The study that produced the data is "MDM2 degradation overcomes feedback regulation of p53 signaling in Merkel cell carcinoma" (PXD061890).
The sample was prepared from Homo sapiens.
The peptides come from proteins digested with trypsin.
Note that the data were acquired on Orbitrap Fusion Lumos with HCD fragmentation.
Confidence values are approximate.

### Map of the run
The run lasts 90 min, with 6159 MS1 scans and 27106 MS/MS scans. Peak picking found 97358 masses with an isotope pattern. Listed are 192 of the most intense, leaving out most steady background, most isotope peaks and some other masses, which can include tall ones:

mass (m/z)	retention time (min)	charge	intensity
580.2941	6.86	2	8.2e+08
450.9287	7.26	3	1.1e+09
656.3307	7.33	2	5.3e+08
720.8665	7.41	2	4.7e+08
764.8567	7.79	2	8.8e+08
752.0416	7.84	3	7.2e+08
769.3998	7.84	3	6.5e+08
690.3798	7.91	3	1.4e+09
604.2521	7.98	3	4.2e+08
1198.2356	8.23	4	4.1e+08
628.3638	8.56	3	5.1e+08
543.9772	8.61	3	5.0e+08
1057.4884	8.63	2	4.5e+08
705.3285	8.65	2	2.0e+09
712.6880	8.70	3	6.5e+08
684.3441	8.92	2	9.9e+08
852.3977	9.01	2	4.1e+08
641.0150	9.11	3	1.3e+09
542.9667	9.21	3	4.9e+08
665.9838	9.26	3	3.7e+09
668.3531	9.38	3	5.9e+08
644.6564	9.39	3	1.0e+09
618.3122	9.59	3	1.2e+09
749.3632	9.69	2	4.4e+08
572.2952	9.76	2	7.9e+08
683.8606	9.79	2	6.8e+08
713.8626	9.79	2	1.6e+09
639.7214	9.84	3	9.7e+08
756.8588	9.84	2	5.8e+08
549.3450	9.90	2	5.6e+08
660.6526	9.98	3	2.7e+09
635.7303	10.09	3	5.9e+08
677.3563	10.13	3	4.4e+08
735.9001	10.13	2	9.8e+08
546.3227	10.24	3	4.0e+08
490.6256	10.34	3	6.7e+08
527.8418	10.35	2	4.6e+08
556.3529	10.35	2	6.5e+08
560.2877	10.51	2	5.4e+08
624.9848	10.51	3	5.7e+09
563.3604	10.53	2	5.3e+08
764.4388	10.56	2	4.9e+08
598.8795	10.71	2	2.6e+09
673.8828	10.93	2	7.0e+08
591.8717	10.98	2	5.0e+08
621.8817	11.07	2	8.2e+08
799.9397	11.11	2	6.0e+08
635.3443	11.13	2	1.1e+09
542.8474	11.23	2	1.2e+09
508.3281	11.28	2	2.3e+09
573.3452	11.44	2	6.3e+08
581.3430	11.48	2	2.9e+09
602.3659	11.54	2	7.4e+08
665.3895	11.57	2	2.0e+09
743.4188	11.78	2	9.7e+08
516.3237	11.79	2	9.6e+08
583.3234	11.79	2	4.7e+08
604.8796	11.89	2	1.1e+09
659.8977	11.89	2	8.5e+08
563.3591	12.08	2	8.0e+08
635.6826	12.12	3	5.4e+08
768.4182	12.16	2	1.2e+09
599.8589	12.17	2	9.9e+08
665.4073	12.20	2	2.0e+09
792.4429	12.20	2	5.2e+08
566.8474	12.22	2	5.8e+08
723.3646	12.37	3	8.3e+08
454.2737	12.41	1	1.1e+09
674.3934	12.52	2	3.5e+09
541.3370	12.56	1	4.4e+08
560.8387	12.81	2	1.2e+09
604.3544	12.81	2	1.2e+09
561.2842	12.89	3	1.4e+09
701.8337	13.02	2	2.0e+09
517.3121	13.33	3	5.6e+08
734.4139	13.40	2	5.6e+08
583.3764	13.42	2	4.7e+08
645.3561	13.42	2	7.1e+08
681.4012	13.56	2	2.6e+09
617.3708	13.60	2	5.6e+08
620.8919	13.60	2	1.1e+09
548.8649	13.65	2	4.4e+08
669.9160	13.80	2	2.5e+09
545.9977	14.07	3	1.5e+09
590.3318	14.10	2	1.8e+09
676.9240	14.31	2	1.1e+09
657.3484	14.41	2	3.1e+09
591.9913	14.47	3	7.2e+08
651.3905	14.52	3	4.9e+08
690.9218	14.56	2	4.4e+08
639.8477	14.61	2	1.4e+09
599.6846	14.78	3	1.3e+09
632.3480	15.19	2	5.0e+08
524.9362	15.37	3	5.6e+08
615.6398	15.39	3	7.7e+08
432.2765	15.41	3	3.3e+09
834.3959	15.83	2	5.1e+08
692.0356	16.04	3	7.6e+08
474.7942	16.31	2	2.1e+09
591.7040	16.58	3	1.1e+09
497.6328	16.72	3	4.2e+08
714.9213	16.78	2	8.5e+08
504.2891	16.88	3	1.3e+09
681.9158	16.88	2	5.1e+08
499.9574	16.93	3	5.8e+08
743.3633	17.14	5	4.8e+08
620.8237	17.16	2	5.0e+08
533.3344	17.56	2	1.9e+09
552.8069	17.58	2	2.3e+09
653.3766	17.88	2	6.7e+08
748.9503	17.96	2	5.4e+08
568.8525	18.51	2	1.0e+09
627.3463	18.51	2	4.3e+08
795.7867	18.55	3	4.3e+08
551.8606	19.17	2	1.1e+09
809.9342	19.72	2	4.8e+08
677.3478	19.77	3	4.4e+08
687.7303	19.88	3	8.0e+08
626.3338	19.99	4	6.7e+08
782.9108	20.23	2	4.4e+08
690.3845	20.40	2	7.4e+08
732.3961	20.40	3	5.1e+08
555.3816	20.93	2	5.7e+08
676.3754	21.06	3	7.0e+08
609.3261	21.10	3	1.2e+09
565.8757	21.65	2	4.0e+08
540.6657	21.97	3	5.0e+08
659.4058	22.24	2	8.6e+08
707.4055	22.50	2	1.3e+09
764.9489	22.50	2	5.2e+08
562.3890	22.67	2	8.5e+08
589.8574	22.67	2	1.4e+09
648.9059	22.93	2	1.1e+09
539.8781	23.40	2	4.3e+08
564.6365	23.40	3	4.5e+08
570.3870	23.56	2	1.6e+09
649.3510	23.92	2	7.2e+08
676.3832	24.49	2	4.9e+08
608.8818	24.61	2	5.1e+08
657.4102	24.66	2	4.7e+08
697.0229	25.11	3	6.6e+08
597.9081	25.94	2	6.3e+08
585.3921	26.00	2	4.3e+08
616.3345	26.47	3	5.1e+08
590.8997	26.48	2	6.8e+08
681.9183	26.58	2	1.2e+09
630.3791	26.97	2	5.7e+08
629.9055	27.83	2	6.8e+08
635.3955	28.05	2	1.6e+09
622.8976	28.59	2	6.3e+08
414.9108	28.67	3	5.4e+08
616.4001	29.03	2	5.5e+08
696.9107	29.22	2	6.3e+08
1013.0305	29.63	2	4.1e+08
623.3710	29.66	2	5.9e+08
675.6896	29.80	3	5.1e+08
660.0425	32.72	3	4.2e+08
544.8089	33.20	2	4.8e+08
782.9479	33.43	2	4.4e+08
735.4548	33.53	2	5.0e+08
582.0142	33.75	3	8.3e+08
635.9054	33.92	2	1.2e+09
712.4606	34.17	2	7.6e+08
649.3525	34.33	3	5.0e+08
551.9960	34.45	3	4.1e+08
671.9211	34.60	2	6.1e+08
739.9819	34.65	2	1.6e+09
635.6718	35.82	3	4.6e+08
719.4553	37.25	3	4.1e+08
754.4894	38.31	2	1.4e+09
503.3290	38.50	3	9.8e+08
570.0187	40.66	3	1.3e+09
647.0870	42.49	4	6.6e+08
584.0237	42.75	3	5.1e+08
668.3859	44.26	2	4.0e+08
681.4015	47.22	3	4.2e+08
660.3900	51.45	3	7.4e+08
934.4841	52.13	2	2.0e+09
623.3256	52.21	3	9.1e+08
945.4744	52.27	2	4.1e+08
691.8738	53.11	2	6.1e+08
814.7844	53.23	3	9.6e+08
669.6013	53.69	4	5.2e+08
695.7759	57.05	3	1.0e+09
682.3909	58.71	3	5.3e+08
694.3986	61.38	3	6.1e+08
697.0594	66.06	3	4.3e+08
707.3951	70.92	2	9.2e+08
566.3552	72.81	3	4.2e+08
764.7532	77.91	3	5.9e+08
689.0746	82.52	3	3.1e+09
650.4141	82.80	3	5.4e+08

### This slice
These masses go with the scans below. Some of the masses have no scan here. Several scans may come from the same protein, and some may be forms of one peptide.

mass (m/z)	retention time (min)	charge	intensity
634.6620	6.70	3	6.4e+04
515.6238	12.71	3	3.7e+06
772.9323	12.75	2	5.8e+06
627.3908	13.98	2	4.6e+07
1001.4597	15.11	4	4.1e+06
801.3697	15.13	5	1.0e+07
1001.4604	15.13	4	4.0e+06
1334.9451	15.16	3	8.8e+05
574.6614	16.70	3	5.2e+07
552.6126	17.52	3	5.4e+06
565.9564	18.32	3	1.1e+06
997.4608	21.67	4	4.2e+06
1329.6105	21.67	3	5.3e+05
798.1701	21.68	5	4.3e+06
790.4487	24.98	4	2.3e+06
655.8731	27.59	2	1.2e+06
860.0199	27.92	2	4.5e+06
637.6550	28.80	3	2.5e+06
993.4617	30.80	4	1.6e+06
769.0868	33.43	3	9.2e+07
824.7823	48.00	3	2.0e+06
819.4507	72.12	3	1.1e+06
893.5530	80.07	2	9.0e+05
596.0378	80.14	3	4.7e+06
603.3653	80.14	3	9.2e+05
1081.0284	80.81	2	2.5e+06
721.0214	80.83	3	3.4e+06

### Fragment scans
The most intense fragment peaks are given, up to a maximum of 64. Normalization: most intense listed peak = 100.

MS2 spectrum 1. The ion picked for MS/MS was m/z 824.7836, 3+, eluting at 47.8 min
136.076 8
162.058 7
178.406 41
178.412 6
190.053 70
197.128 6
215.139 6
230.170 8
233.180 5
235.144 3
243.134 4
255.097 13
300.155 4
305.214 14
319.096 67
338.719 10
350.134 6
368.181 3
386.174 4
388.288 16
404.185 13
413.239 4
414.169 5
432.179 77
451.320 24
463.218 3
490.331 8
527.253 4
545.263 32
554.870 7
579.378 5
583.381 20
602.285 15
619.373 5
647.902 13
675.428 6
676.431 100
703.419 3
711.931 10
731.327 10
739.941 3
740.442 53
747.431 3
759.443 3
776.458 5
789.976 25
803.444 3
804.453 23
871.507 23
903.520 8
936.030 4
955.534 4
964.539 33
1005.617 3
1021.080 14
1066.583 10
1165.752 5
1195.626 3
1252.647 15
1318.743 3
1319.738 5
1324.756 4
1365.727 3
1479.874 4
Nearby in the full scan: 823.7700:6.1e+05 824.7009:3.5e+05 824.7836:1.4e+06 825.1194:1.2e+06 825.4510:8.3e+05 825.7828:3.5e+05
ID: [Acetyl]-M[Oxidation]ELLGEYVGQEGK[TMTpro]PQK[TMTpro]
Posterior probability: 0.99
What each peak is: 451.320: y1; 579.378: y2; 676.431: y3; 338.719: y3^2; 554.870: y4^2; 1165.752: y5; 583.381: y5^2; 647.902: y6^2; 711.931: y7^2; 1479.874: y8; 740.442: y8^2; 789.976: y9^2; 871.507: y10^2; 936.030: y11^2; 964.539: y12^2; 1021.080: y13^2; 190.053: b1; 319.096: b2; 432.179: b3; 545.263: b4; 602.285: b5; 731.327: b6; 703.419: y7-NH3^2; 955.534: y12-H2O^2; 255.097: b2-CH4SO; 368.181: b3-CH4SO; 414.169: b3-H2O; 527.253: b4-H2O; 162.058: a1; 404.185: a3; 803.444: precursor-CH4SO^3; 215.139: EL-CO internal; 243.134: EL internal; 300.155: LGE internal; 350.134: GEY internal; 413.239: ELLG internal; 463.218: LGEY internal; 490.331: GK[TMTpro] internal; 619.373: EGK[TMTpro] internal; 747.431: QEGK[TMTpro] internal; 136.076: imm Y; 305.214: whole tag

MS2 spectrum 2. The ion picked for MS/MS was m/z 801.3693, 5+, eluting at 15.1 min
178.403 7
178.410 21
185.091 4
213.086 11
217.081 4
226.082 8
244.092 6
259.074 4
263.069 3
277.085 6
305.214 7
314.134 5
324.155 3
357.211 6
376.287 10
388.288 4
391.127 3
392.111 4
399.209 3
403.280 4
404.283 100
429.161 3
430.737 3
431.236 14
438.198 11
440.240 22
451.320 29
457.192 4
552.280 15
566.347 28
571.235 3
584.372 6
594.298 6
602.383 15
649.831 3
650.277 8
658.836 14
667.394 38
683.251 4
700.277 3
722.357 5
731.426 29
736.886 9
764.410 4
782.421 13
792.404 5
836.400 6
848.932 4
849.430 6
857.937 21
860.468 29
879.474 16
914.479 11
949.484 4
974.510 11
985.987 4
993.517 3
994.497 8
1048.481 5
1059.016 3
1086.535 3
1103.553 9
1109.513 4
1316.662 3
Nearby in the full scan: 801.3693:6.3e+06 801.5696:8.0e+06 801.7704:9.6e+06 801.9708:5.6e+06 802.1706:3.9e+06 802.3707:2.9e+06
ID: [TMTpro]-VPTEENEM[Oxidation]SSEADM[Oxidation]EC[Carbamidomethyl]LNQRPPENPDTDK[TMTpro]
Posterior probability: 0.99
What each peak is: 451.320: y1; 566.347: y2; 667.394: y3; 782.421: y4; 879.474: y5; 440.240: y5^2; 993.517: y6; 1316.662: y9; 658.836: y9^2; 736.886: y10^2; 857.937: y12^2; 914.479: y13^2; 994.497: y14^2; 1059.016: y15^2; 404.283: b1; 602.383: b3; 731.426: b4; 860.468: b5; 974.510: b6; 1103.553: b7; 764.410: y4-H2O; 431.236: y5-H2O^2; 649.831: y9-H2O^2; 792.404: y11-NH3^2; 848.932: y12-H2O^2; 849.430: y12-NH3^2; 985.987: y14-NH3^2; 584.372: b3-H2O; 1086.535: b7-NH3; 376.287: a1; 185.091: PD-CO internal; 213.086: PD internal; 217.081: SE internal; 226.082: EN-H2O internal; 244.092: EN internal; 259.074: EM[Oxidation]-H2O internal; 263.069: DM[Oxidation] internal; 277.085: EM[Oxidation] internal; 314.134: PDT internal; 324.155: PPE internal; 391.127: NEM[Oxidation] internal; 392.111: DM[Oxidation]E internal; 399.209: NQR internal; 429.161: PDTD internal; 438.198: PPEN internal; 457.192: PTEE internal; 571.235: PTEEN internal; 650.277: PPENPD internal; 700.277: PTEENE internal; 305.214: whole tag

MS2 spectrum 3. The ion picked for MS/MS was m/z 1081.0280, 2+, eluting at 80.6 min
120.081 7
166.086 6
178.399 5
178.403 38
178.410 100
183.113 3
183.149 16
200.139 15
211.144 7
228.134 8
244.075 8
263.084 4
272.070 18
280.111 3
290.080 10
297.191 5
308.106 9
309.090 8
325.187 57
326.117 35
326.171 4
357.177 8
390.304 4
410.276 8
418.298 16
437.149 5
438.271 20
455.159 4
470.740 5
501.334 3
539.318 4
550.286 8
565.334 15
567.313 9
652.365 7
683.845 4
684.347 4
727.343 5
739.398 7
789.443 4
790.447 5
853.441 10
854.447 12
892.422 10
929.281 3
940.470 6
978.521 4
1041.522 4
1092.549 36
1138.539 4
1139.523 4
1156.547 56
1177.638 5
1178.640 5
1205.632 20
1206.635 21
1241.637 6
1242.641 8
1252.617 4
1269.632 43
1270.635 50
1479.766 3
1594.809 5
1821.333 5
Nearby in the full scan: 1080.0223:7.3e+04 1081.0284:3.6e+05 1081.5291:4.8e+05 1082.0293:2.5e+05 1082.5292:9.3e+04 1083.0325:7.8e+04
ID: [TMTpro]-LM[Oxidation]SSNSTDLPLNIEC[Carbamidomethyl]F
Posterior probability: 0.99
What each peak is: 166.086: y1; 326.117: y2; 455.159: y3; 892.422: y7; 418.298: b1; 565.334: b2; 652.365: b3; 739.398: b4; 853.441: b5; 940.470: b6; 1041.522: b7; 1156.547: b8; 1269.632: b9; 1479.766: b11; 308.106: y2-H2O; 437.149: y3-H2O; 501.334: b2-CH4SO; 789.443: b5-CH4SO; 1092.549: b8-CH4SO; 1138.539: b8-H2O; 1139.523: b8-NH3; 1205.632: b9-CH4SO; 390.304: a1; 1241.637: a9; 325.187: PLN internal; 326.171: DLP internal; 357.177: NIE internal; 438.271: LPLN internal; 567.313: PLNIE internal; 727.343: PLNIEC[Carbamidomethyl] internal; 120.081: imm F; 1206.635: b9-CH4SO iso1; 1242.641: a9 iso1; 1270.635: b9 iso1

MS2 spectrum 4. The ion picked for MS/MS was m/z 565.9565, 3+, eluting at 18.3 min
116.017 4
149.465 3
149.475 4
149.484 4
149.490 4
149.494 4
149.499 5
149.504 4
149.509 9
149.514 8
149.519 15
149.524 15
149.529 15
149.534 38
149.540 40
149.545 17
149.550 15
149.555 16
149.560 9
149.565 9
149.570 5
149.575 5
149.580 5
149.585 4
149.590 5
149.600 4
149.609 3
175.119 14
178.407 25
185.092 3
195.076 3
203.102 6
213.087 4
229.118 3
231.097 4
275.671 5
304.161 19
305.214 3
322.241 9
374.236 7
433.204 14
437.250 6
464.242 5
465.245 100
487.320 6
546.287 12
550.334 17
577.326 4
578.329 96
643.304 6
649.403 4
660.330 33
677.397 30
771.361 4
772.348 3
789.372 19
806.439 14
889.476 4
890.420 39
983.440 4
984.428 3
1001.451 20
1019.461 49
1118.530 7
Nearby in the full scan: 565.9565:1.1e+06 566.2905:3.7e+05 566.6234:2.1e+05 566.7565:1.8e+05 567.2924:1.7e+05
ID: [TMTpro]-C[Carbamidomethyl]IVETENLEER
Posterior probability: 0.99
What each peak is: 175.119: y1; 304.161: y2; 433.204: y3; 546.287: y4; 660.330: y5; 789.372: y6; 890.420: y7; 1019.461: y8; 1118.530: y9; 465.245: b1; 578.329: b2; 677.397: b3; 806.439: b4; 643.304: y5-NH3; 771.361: y6-H2O; 772.348: y6-NH3; 1001.451: y8-H2O; 889.476: b5-H2O; 437.250: a1; 550.334: a2; 649.403: a3; 203.102: ET-CO internal; 213.087: ET-H2O internal; 229.118: VE internal; 231.097: ET internal; 305.214: whole tag

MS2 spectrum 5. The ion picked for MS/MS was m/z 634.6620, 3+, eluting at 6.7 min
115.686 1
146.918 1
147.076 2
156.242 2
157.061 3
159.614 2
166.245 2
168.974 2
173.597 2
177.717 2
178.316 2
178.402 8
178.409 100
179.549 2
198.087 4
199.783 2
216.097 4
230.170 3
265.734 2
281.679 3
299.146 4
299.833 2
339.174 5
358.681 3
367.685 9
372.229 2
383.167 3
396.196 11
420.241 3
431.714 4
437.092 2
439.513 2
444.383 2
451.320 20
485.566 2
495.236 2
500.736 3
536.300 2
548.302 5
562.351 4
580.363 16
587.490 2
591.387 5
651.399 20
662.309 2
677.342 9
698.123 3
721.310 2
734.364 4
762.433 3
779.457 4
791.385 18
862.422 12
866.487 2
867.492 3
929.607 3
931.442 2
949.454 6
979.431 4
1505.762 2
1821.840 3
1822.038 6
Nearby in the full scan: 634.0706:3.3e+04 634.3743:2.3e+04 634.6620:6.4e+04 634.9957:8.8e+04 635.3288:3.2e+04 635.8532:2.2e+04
ID: [TMTpro]-DQEGGASSSQAEK[TMTpro]
Posterior probability: 0.99
What each peak is: 451.320: y1; 580.363: y2; 651.399: y3; 779.457: y4; 866.487: y5; 420.241: b1; 548.302: b2; 677.342: b3; 734.364: b4; 791.385: b5; 862.422: b6; 949.454: b7; 562.351: y2-H2O; 281.679: y2-H2O^2; 762.433: y4-NH3; 931.442: b7-H2O; 198.087: GAS-H2O internal; 216.097: GAS internal

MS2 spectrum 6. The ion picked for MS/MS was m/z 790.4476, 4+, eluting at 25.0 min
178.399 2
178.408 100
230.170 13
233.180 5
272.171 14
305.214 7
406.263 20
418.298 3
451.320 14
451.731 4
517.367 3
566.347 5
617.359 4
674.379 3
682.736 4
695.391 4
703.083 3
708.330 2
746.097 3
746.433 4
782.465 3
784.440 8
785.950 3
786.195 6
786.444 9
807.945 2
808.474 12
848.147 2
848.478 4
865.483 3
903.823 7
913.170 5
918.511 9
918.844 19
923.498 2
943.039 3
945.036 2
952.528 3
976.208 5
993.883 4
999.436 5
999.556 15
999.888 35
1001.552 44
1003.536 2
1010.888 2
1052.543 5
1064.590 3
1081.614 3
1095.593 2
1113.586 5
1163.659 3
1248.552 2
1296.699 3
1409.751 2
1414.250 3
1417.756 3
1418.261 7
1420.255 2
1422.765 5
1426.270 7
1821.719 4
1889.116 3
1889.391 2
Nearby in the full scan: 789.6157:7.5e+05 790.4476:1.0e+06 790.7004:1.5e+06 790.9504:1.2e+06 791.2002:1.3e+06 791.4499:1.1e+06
ID: [TMTpro]-TPNGPNIDK[TMTpro]K[TMTpro]EEDLEDK[TMTpro]
Posterior probability: 0.99
What each peak is: 451.320: y1; 566.347: y2; 695.391: y3; 808.474: y4; 923.498: y5; 1052.543: y6; 682.736: y9^3; 848.147: y14^3; 918.511: y16^3; 406.263: b1; 617.359: b3; 674.379: b4; 1113.586: b8; 703.083: b11^3; 746.097: b12^3; 784.440: b13^3; 785.950: precursor-H2O^4; 786.195: precursor-NH3^4; 305.214: whole tag; 746.433: b12^3 iso1; 786.444: precursor-NH3^4 iso1; 848.478: y14^3 iso1; 918.844: y16^3 iso1

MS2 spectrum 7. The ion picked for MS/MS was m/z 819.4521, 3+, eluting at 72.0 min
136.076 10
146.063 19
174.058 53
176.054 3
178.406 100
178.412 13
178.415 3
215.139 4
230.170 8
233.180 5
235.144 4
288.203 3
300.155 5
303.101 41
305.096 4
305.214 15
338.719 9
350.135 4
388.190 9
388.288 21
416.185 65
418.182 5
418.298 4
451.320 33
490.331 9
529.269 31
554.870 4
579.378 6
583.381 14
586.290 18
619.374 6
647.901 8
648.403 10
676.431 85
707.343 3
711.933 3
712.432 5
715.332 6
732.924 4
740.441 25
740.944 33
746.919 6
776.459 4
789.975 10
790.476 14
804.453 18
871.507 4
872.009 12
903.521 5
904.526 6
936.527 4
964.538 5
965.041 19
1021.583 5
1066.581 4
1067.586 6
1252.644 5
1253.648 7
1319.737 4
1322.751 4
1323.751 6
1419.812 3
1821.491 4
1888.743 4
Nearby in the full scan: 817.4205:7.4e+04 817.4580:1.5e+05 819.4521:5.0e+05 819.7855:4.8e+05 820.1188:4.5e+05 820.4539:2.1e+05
Relative to scan 1, the neutral mass is about 15.99 Da lighter. Recurring here: that scan's y4^2, y5^2, y6^2, y7^2, y8^2, y9^2, y10^2 and y12^2. Moved by the same mass: scan 1's b1 to 174.058, b2 to 303.101, b3 to 416.185, b4 to 529.269, b5 to 586.290.
ID: [Acetyl]-MELLGEYVGQEGK[TMTpro]PQK[TMTpro]
Posterior probability: 0.99
What each peak is: 451.320: y1; 579.378: y2; 676.431: y3; 338.719: y3^2; 554.870: y4^2; 583.381: y5^2; 647.901: y6^2; 711.933: y7^2; 740.441: y8^2; 789.975: y9^2; 871.507: y10^2; 964.538: y12^2; 174.058: b1; 303.101: b2; 416.185: b3; 529.269: b4; 586.290: b5; 715.332: b6; 146.063: a1; 388.190: a3; 300.155: LGE internal; 350.135: GEY internal; 490.331: GK[TMTpro] internal; 619.374: EGK[TMTpro] internal; 136.076: imm Y; 305.214: whole tag; 648.403: y6^2 iso1; 712.432: y7^2 iso1; 740.944: y8^2 iso1; 790.476: y9^2 iso1

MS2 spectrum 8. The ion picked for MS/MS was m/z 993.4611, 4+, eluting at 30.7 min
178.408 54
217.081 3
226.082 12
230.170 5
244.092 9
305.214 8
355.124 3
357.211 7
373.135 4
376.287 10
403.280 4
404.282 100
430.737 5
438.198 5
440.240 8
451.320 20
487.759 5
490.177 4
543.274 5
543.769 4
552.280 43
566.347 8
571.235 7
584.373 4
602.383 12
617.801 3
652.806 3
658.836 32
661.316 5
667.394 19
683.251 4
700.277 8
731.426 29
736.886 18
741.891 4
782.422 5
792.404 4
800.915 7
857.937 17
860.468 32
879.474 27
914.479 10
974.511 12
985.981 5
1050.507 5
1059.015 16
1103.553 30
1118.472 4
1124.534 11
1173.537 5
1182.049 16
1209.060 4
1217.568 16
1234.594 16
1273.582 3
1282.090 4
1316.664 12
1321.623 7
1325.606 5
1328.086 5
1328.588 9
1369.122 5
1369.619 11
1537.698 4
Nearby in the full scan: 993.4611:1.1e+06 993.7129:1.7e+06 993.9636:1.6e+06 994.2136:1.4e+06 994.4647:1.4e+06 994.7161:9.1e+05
Compared with scan 2, the neutral mass is about 31.99 Da lighter. Shared peaks include that scan's y5, y5^2, y9, y9^2, y10^2, y12^2, y13^2 and y15^2.
ID: [TMTpro]-VPTEENEMSSEADMEC[Carbamidomethyl]LNQRPPENPDTDK[TMTpro]
Posterior probability: 0.99
What each peak is: 451.320: y1; 566.347: y2; 667.394: y3; 782.422: y4; 879.474: y5; 440.240: y5^2; 1316.664: y9; 658.836: y9^2; 736.886: y10^2; 800.915: y11^2; 857.937: y12^2; 914.479: y13^2; 1059.015: y15^2; 1124.534: y16^2; 1182.049: y17^2; 1217.568: y18^2; 1282.090: y19^2; 1325.606: y20^2; 1369.122: y21^2; 404.282: b1; 602.383: b3; 731.426: b4; 860.468: b5; 974.511: b6; 1103.553: b7; 1234.594: b8; 1321.623: b9; 1537.698: b11; 1328.086: b20^2; 792.404: y11-NH3^2; 985.981: y14-NH3^2; 1050.507: y15-NH3^2; 1173.537: y17-NH3^2; 1209.060: y18-NH3^2; 1273.582: y19-NH3^2; 584.373: b3-H2O; 376.287: a1; 217.081: SE internal; 226.082: EN-H2O internal; 244.092: EN internal; 355.124: EEN-H2O internal; 373.135: EEN internal; 438.198: PPEN internal; 571.235: PTEEN internal; 700.277: PTEENE internal; 305.214: whole tag; 1328.588: b20^2 iso1; 1369.619: y21^2 iso1

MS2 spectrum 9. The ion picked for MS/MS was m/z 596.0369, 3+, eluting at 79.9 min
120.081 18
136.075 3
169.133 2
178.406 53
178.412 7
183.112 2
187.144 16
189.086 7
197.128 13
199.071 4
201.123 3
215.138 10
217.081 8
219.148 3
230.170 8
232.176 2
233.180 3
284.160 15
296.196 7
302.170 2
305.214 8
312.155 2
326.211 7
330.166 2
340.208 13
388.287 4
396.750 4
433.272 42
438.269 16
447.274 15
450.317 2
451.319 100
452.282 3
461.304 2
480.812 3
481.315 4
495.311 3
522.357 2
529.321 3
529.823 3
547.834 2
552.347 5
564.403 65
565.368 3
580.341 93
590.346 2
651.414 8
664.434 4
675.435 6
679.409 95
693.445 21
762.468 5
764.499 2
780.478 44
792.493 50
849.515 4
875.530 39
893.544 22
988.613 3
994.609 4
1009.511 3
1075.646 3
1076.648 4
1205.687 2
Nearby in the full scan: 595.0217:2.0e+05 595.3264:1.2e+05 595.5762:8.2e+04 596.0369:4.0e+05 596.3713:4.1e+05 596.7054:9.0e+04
ID: [TMTpro]-QFVLTLSELK[TMTpro]
Posterior probability: 0.99
What each peak is: 451.319: y1; 564.403: y2; 693.445: y3; 780.478: y4; 994.609: y6; 433.272: b1; 580.341: b2; 679.409: b3; 792.493: b4; 893.544: b5; 675.435: y3-H2O; 762.468: y4-H2O; 875.530: b5-H2O; 988.613: b6-H2O; 1075.646: b7-H2O; 552.347: a2; 651.414: a3; 764.499: a4; 183.112: LS-H2O internal; 187.144: LT-CO internal; 189.086: SE-CO internal; 197.128: LT-H2O internal; 199.071: SE-H2O internal; 201.123: LS internal; 215.138: LT internal; 217.081: SE internal; 284.160: TLS-H2O internal; 302.170: TLS internal; 312.155: LSE-H2O internal; 330.166: LSE internal; 120.081: imm F; 305.214: whole tag; 1076.648: b7-H2O iso1

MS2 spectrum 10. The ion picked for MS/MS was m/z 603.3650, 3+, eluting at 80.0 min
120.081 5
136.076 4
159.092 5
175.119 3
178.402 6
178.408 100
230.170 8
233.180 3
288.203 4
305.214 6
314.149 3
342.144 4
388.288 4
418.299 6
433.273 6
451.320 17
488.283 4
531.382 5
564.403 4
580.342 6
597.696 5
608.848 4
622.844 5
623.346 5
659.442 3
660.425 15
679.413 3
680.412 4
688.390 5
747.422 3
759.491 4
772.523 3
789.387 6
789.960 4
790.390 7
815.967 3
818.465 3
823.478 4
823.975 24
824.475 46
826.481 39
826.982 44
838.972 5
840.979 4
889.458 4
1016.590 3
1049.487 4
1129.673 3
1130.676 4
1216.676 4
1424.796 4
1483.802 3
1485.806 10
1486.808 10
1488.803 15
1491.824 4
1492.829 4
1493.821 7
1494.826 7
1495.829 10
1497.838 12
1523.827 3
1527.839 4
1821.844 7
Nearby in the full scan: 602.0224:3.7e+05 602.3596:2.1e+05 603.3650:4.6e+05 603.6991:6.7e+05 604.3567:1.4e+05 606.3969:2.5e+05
ID: [TMTpro]-QFVLTLSELK[TMTpro], carrying a sodium ion in place of a proton (+21.982 Da) at an undetermined site
Posterior probability: 0.40
Runners-up: none of these (prob. 0.60)
What each peak is: 451.320: y1; 564.403: y2; 1016.590: y6; 1129.673: y7; 433.273: b1; 580.342: b2; 679.413: b3; 120.081: imm F; 305.214: whole tag; 1130.676: y7 iso1

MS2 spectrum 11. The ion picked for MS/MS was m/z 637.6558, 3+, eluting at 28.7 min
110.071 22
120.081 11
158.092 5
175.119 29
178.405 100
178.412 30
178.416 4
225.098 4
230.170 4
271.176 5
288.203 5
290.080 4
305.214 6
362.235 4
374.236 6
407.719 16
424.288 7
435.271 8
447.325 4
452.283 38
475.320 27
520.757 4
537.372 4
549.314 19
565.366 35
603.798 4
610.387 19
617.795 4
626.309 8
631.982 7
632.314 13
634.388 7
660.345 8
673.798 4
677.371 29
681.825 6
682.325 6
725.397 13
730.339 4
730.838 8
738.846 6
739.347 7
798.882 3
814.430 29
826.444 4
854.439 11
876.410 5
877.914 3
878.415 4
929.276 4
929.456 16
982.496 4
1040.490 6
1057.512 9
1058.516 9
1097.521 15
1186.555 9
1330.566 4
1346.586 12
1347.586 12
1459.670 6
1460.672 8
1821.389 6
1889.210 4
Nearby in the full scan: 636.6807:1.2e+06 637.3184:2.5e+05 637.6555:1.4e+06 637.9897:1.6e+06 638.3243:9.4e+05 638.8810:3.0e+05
ID: [TMTpro]-FIC[Carbamidomethyl]EQDHQNFLR
Posterior probability: 0.99
What each peak is: 175.119: y1; 288.203: y2; 435.271: y3; 549.314: y4; 677.371: y5; 814.430: y6; 407.719: y6^2; 929.456: y7; 1057.512: y8; 1186.555: y9; 1346.586: y10; 673.798: y10^2; 1459.670: y11; 730.339: y11^2; 452.283: b1; 565.366: b2; 725.397: b3; 854.439: b4; 982.496: b5; 1097.521: b6; 617.795: b7^2; 681.825: b8^2; 738.846: b9^2; 158.092: y1-NH3; 271.176: y2-NH3; 660.345: y5-NH3; 1040.490: y8-NH3; 424.288: a1; 537.372: a2; 826.444: a4; 631.982: precursor-NH3^3; 290.080: C[Carbamidomethyl]E internal; 110.071: imm H; 120.081: imm F; 305.214: whole tag; 632.314: precursor-NH3^3 iso1; 682.325: b8^2 iso1; 739.347: b9^2 iso1; 1058.516: y8 iso1; 1347.586: y10 iso1; 1460.672: y11 iso1

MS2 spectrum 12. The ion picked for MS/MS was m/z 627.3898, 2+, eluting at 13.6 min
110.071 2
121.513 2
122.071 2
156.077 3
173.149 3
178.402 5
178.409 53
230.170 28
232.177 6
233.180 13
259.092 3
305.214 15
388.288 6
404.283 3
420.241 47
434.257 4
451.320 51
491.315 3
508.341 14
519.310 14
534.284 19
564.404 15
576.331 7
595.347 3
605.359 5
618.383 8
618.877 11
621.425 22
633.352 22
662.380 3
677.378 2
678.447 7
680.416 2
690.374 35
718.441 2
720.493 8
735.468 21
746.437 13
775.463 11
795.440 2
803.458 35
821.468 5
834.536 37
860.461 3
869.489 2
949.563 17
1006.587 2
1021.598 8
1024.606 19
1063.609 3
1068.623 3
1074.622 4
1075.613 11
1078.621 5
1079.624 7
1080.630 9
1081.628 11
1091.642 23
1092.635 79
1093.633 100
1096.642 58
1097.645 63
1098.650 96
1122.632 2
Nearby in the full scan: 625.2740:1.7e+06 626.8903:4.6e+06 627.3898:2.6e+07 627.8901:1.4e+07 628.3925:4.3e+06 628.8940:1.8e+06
ID: [TMTpro]-N[Deamidated]GGVGIK[TMTpro]
Posterior probability: 0.98
What each peak is: 451.320: y1; 564.404: y2; 621.425: y3; 720.493: y4; 834.536: y6; 420.241: b1; 534.284: b3; 633.352: b4; 690.374: b5; 803.458: b6; 605.359: a4; 662.380: a5; 775.463: a6; 618.383: precursor-H2O^2; 618.877: precursor-NH3^2; 305.214: whole tag

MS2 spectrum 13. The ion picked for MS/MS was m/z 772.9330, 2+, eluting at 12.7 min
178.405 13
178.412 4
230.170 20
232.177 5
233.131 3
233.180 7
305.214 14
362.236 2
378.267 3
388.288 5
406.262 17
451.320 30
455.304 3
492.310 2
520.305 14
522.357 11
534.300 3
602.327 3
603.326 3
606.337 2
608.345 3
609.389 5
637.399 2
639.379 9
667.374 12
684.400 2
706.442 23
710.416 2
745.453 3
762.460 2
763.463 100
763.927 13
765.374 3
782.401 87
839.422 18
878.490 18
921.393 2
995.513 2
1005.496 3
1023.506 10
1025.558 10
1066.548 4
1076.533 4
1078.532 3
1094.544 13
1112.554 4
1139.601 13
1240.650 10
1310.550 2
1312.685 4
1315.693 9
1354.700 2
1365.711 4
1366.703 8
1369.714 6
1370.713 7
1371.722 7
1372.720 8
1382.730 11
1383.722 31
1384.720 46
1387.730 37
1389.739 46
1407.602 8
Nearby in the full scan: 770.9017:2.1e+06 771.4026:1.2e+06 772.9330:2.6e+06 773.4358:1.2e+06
ID: [TMTpro]-TNFDGPSAK[TMTpro]
Posterior probability: 0.99
What each peak is: 451.320: y1; 522.357: y2; 609.389: y3; 706.442: y4; 763.463: y5; 878.490: y6; 1025.558: y7; 1139.601: y8; 406.262: b1; 520.305: b2; 667.374: b3; 782.401: b4; 839.422: b5; 1023.506: b7; 1094.544: b8; 745.453: y5-H2O; 765.374: b4-NH3; 1005.496: b7-H2O; 1076.533: b8-H2O; 378.267: a1; 492.310: a2; 639.379: a3; 995.513: a7; 1066.548: a8; 763.927: precursor-H2O^2; 305.214: whole tag

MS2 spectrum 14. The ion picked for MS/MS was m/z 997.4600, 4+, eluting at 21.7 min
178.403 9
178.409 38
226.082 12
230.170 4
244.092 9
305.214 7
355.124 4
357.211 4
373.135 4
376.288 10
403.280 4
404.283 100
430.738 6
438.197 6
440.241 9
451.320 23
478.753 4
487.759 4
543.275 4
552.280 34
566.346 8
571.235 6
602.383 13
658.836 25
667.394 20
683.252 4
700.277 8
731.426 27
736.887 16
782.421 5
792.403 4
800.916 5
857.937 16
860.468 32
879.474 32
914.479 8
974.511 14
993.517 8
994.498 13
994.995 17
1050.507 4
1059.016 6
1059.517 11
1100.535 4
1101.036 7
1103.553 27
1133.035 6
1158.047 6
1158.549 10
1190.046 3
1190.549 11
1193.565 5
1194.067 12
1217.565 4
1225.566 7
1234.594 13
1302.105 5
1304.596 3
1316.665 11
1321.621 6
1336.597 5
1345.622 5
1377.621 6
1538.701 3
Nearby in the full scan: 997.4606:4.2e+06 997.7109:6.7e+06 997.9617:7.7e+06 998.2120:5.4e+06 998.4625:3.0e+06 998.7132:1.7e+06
Against scan 2, this peptide measures about 16.00 Da lighter. Shared peaks include scan 2's y6, y9, y9^2, y10^2, y12^2, y13^2, y14^2 and y15^2.
ID: [TMTpro]-VPTEENEMSSEADM[Oxidation]EC[Carbamidomethyl]LNQRPPENPDTDK[TMTpro]
Posterior probability: 0.99
What each peak is: 451.320: y1; 566.346: y2; 667.394: y3; 782.421: y4; 879.474: y5; 440.241: y5^2; 993.517: y6; 1316.665: y9; 658.836: y9^2; 736.887: y10^2; 800.916: y11^2; 857.937: y12^2; 914.479: y13^2; 994.498: y14^2; 1059.016: y15^2; 1190.046: y17^2; 1225.566: y18^2; 404.283: b1; 602.383: b3; 731.426: b4; 860.468: b5; 974.511: b6; 1103.553: b7; 1234.594: b8; 1321.621: b9; 792.403: y11-NH3^2; 1050.507: y15-NH3^2; 1158.047: y17-CH4SO^2; 1193.565: y18-CH4SO^2; 1217.565: b8-NH3; 1304.596: b9-NH3; 376.288: a1; 226.082: EN-H2O internal; 244.092: EN internal; 355.124: EEN-H2O internal; 373.135: EEN internal; 438.197: PPEN internal; 571.235: PTEEN internal; 700.277: PTEENE internal; 305.214: whole tag; 994.995: y14^2 iso1; 1059.517: y15^2 iso1; 1158.549: y17-CH4SO^2 iso1; 1194.067: y18-CH4SO^2 iso1

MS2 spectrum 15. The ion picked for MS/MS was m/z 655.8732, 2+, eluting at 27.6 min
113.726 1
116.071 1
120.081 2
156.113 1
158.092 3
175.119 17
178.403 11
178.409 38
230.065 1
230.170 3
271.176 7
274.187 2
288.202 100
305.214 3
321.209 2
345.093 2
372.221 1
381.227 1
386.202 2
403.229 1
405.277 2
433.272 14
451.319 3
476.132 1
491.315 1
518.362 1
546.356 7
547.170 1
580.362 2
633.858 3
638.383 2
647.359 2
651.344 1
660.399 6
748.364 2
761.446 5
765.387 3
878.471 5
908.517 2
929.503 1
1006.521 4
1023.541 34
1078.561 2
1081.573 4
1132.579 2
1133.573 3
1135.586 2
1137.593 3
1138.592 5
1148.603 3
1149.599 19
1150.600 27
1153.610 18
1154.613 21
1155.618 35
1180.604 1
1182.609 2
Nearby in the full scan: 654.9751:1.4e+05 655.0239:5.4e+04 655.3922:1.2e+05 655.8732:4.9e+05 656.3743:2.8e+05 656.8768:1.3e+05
ID: [TMTpro]-QINTFDLR
Posterior probability: 0.99
What each peak is: 175.119: y1; 288.202: y2; 403.229: y3; 651.344: y5; 765.387: y6; 878.471: y7; 433.272: b1; 546.356: b2; 660.399: b3; 761.446: b4; 908.517: b5; 1023.541: b6; 158.092: y1-NH3; 271.176: y2-NH3; 386.202: y3-NH3; 748.364: y6-NH3; 1006.521: b6-NH3; 405.277: a1; 518.362: a2; 647.359: precursor-NH3^2; 120.081: imm F; 305.214: whole tag

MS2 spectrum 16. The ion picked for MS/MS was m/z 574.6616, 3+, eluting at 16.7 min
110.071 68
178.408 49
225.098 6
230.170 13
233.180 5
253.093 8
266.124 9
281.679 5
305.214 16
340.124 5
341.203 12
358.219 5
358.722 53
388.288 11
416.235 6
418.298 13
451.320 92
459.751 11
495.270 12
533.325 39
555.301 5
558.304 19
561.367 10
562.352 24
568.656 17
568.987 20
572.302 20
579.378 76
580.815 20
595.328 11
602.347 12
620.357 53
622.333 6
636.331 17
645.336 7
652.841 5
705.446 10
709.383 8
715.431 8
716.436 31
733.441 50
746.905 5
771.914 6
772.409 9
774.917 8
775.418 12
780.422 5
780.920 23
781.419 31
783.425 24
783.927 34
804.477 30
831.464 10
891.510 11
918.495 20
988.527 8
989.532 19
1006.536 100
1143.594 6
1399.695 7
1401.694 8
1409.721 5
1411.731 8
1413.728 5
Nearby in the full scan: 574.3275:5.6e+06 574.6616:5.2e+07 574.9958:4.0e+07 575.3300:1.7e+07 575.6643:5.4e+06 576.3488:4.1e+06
ID: [TMTpro]-LDSLASDHQK[TMTpro]
Posterior probability: 0.99
What each peak is: 451.320: y1; 579.378: y2; 716.436: y3; 358.722: y3^2; 831.464: y4; 416.235: y4^2; 918.495: y5; 459.751: y5^2; 989.532: y6; 495.270: y6^2; 595.328: y8^2; 652.841: y9^2; 418.298: b1; 533.325: b2; 620.357: b3; 733.441: b4; 804.477: b5; 891.510: b6; 1006.536: b7; 1143.594: b8; 572.302: b8^2; 636.331: b9^2; 561.367: y2-H2O; 562.352: y2-NH3; 281.679: y2-NH3^2; 602.347: b3-H2O; 715.431: b4-H2O; 988.527: b7-H2O; 705.446: a4; 568.656: precursor-H2O^3; 568.987: precursor-NH3^3; 225.098: DH-CO internal; 253.093: DH internal; 266.124: HQ internal; 340.124: SDH internal; 110.071: imm H; 305.214: whole tag

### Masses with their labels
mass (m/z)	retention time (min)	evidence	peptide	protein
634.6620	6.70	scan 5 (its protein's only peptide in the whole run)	[TMTpro]-DQEGGASSSQAEK[TMTpro]	ZFHX3 (rests on one peptide)
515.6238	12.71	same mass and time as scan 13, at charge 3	[TMTpro]-TNFDGPSAK[TMTpro]	GON7
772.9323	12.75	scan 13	[TMTpro]-TNFDGPSAK[TMTpro]	GON7
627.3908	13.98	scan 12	[TMTpro]-N[Deamidated]GGVGIK[TMTpro]	HSPH1
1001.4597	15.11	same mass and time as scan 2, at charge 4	[TMTpro]-VPTEENEM[Oxidation]SSEADM[Oxidation]EC[Carbamidomethyl]LNQRPPENPDTDK[TMTpro]	HSPH1
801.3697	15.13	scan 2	[TMTpro]-VPTEENEM[Oxidation]SSEADM[Oxidation]EC[Carbamidomethyl]LNQRPPENPDTDK[TMTpro]	HSPH1
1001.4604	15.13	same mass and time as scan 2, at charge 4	[TMTpro]-VPTEENEM[Oxidation]SSEADM[Oxidation]EC[Carbamidomethyl]LNQRPPENPDTDK[TMTpro]	HSPH1
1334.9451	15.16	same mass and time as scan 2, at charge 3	[TMTpro]-VPTEENEM[Oxidation]SSEADM[Oxidation]EC[Carbamidomethyl]LNQRPPENPDTDK[TMTpro]	HSPH1
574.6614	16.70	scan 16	[TMTpro]-LDSLASDHQK[TMTpro]	CLIP2
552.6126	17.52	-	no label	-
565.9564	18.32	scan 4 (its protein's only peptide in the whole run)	[TMTpro]-C[Carbamidomethyl]IVETENLEER	SOS1 (rests on one peptide)
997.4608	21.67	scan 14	[TMTpro]-VPTEENEMSSEADM[Oxidation]EC[Carbamidomethyl]LNQRPPENPDTDK[TMTpro]	HSPH1
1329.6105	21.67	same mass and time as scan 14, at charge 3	[TMTpro]-VPTEENEMSSEADM[Oxidation]EC[Carbamidomethyl]LNQRPPENPDTDK[TMTpro]	HSPH1
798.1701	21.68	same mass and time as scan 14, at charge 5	[TMTpro]-VPTEENEMSSEADM[Oxidation]EC[Carbamidomethyl]LNQRPPENPDTDK[TMTpro]	HSPH1
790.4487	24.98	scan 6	[TMTpro]-TPNGPNIDK[TMTpro]K[TMTpro]EEDLEDK[TMTpro]	HSPH1
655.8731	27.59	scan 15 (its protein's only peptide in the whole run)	[TMTpro]-QINTFDLR	LAMP2 (rests on one peptide)
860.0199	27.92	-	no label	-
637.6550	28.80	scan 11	[TMTpro]-FIC[Carbamidomethyl]EQDHQNFLR	HSPH1
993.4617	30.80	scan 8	[TMTpro]-VPTEENEMSSEADMEC[Carbamidomethyl]LNQRPPENPDTDK[TMTpro]	HSPH1
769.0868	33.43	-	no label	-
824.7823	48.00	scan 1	[Acetyl]-M[Oxidation]ELLGEYVGQEGK[TMTpro]PQK[TMTpro]	GON7
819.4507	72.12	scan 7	[Acetyl]-MELLGEYVGQEGK[TMTpro]PQK[TMTpro]	GON7
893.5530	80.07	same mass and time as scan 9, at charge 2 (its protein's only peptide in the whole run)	[TMTpro]-QFVLTLSELK[TMTpro]	POLR3E (rests on one peptide)
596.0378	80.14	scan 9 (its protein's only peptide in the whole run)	[TMTpro]-QFVLTLSELK[TMTpro]	POLR3E (rests on one peptide)
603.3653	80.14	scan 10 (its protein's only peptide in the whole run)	[TMTpro]-QFVLTLSELK[TMTpro] and a sodium ion in place of a proton (+21.982 Da), position not fixed by the fragments (only a guess)	POLR3E, if the peptide is right (rests on one peptide)
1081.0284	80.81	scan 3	[TMTpro]-LM[Oxidation]SSNSTDLPLNIEC[Carbamidomethyl]F	HSPH1
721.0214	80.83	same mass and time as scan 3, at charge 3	[TMTpro]-LM[Oxidation]SSNSTDLPLNIEC[Carbamidomethyl]F	HSPH1

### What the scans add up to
- Scans 1, 7 and 13: 2 peptides of EKC/KEOPS complex subunit GON7 (GON7, Q9BXV9). These scans cover residues 1-16 and 86-94 of its 100 residues.
- Scans 2, 3, 6, 8, 11, 12 and 14: 5 peptides of Heat shock protein 105 kDa (HSPH1, Q92598). These scans cover residues 96-102, 276-291, 501-529, 656-667 and 815-831 of its 858 residues.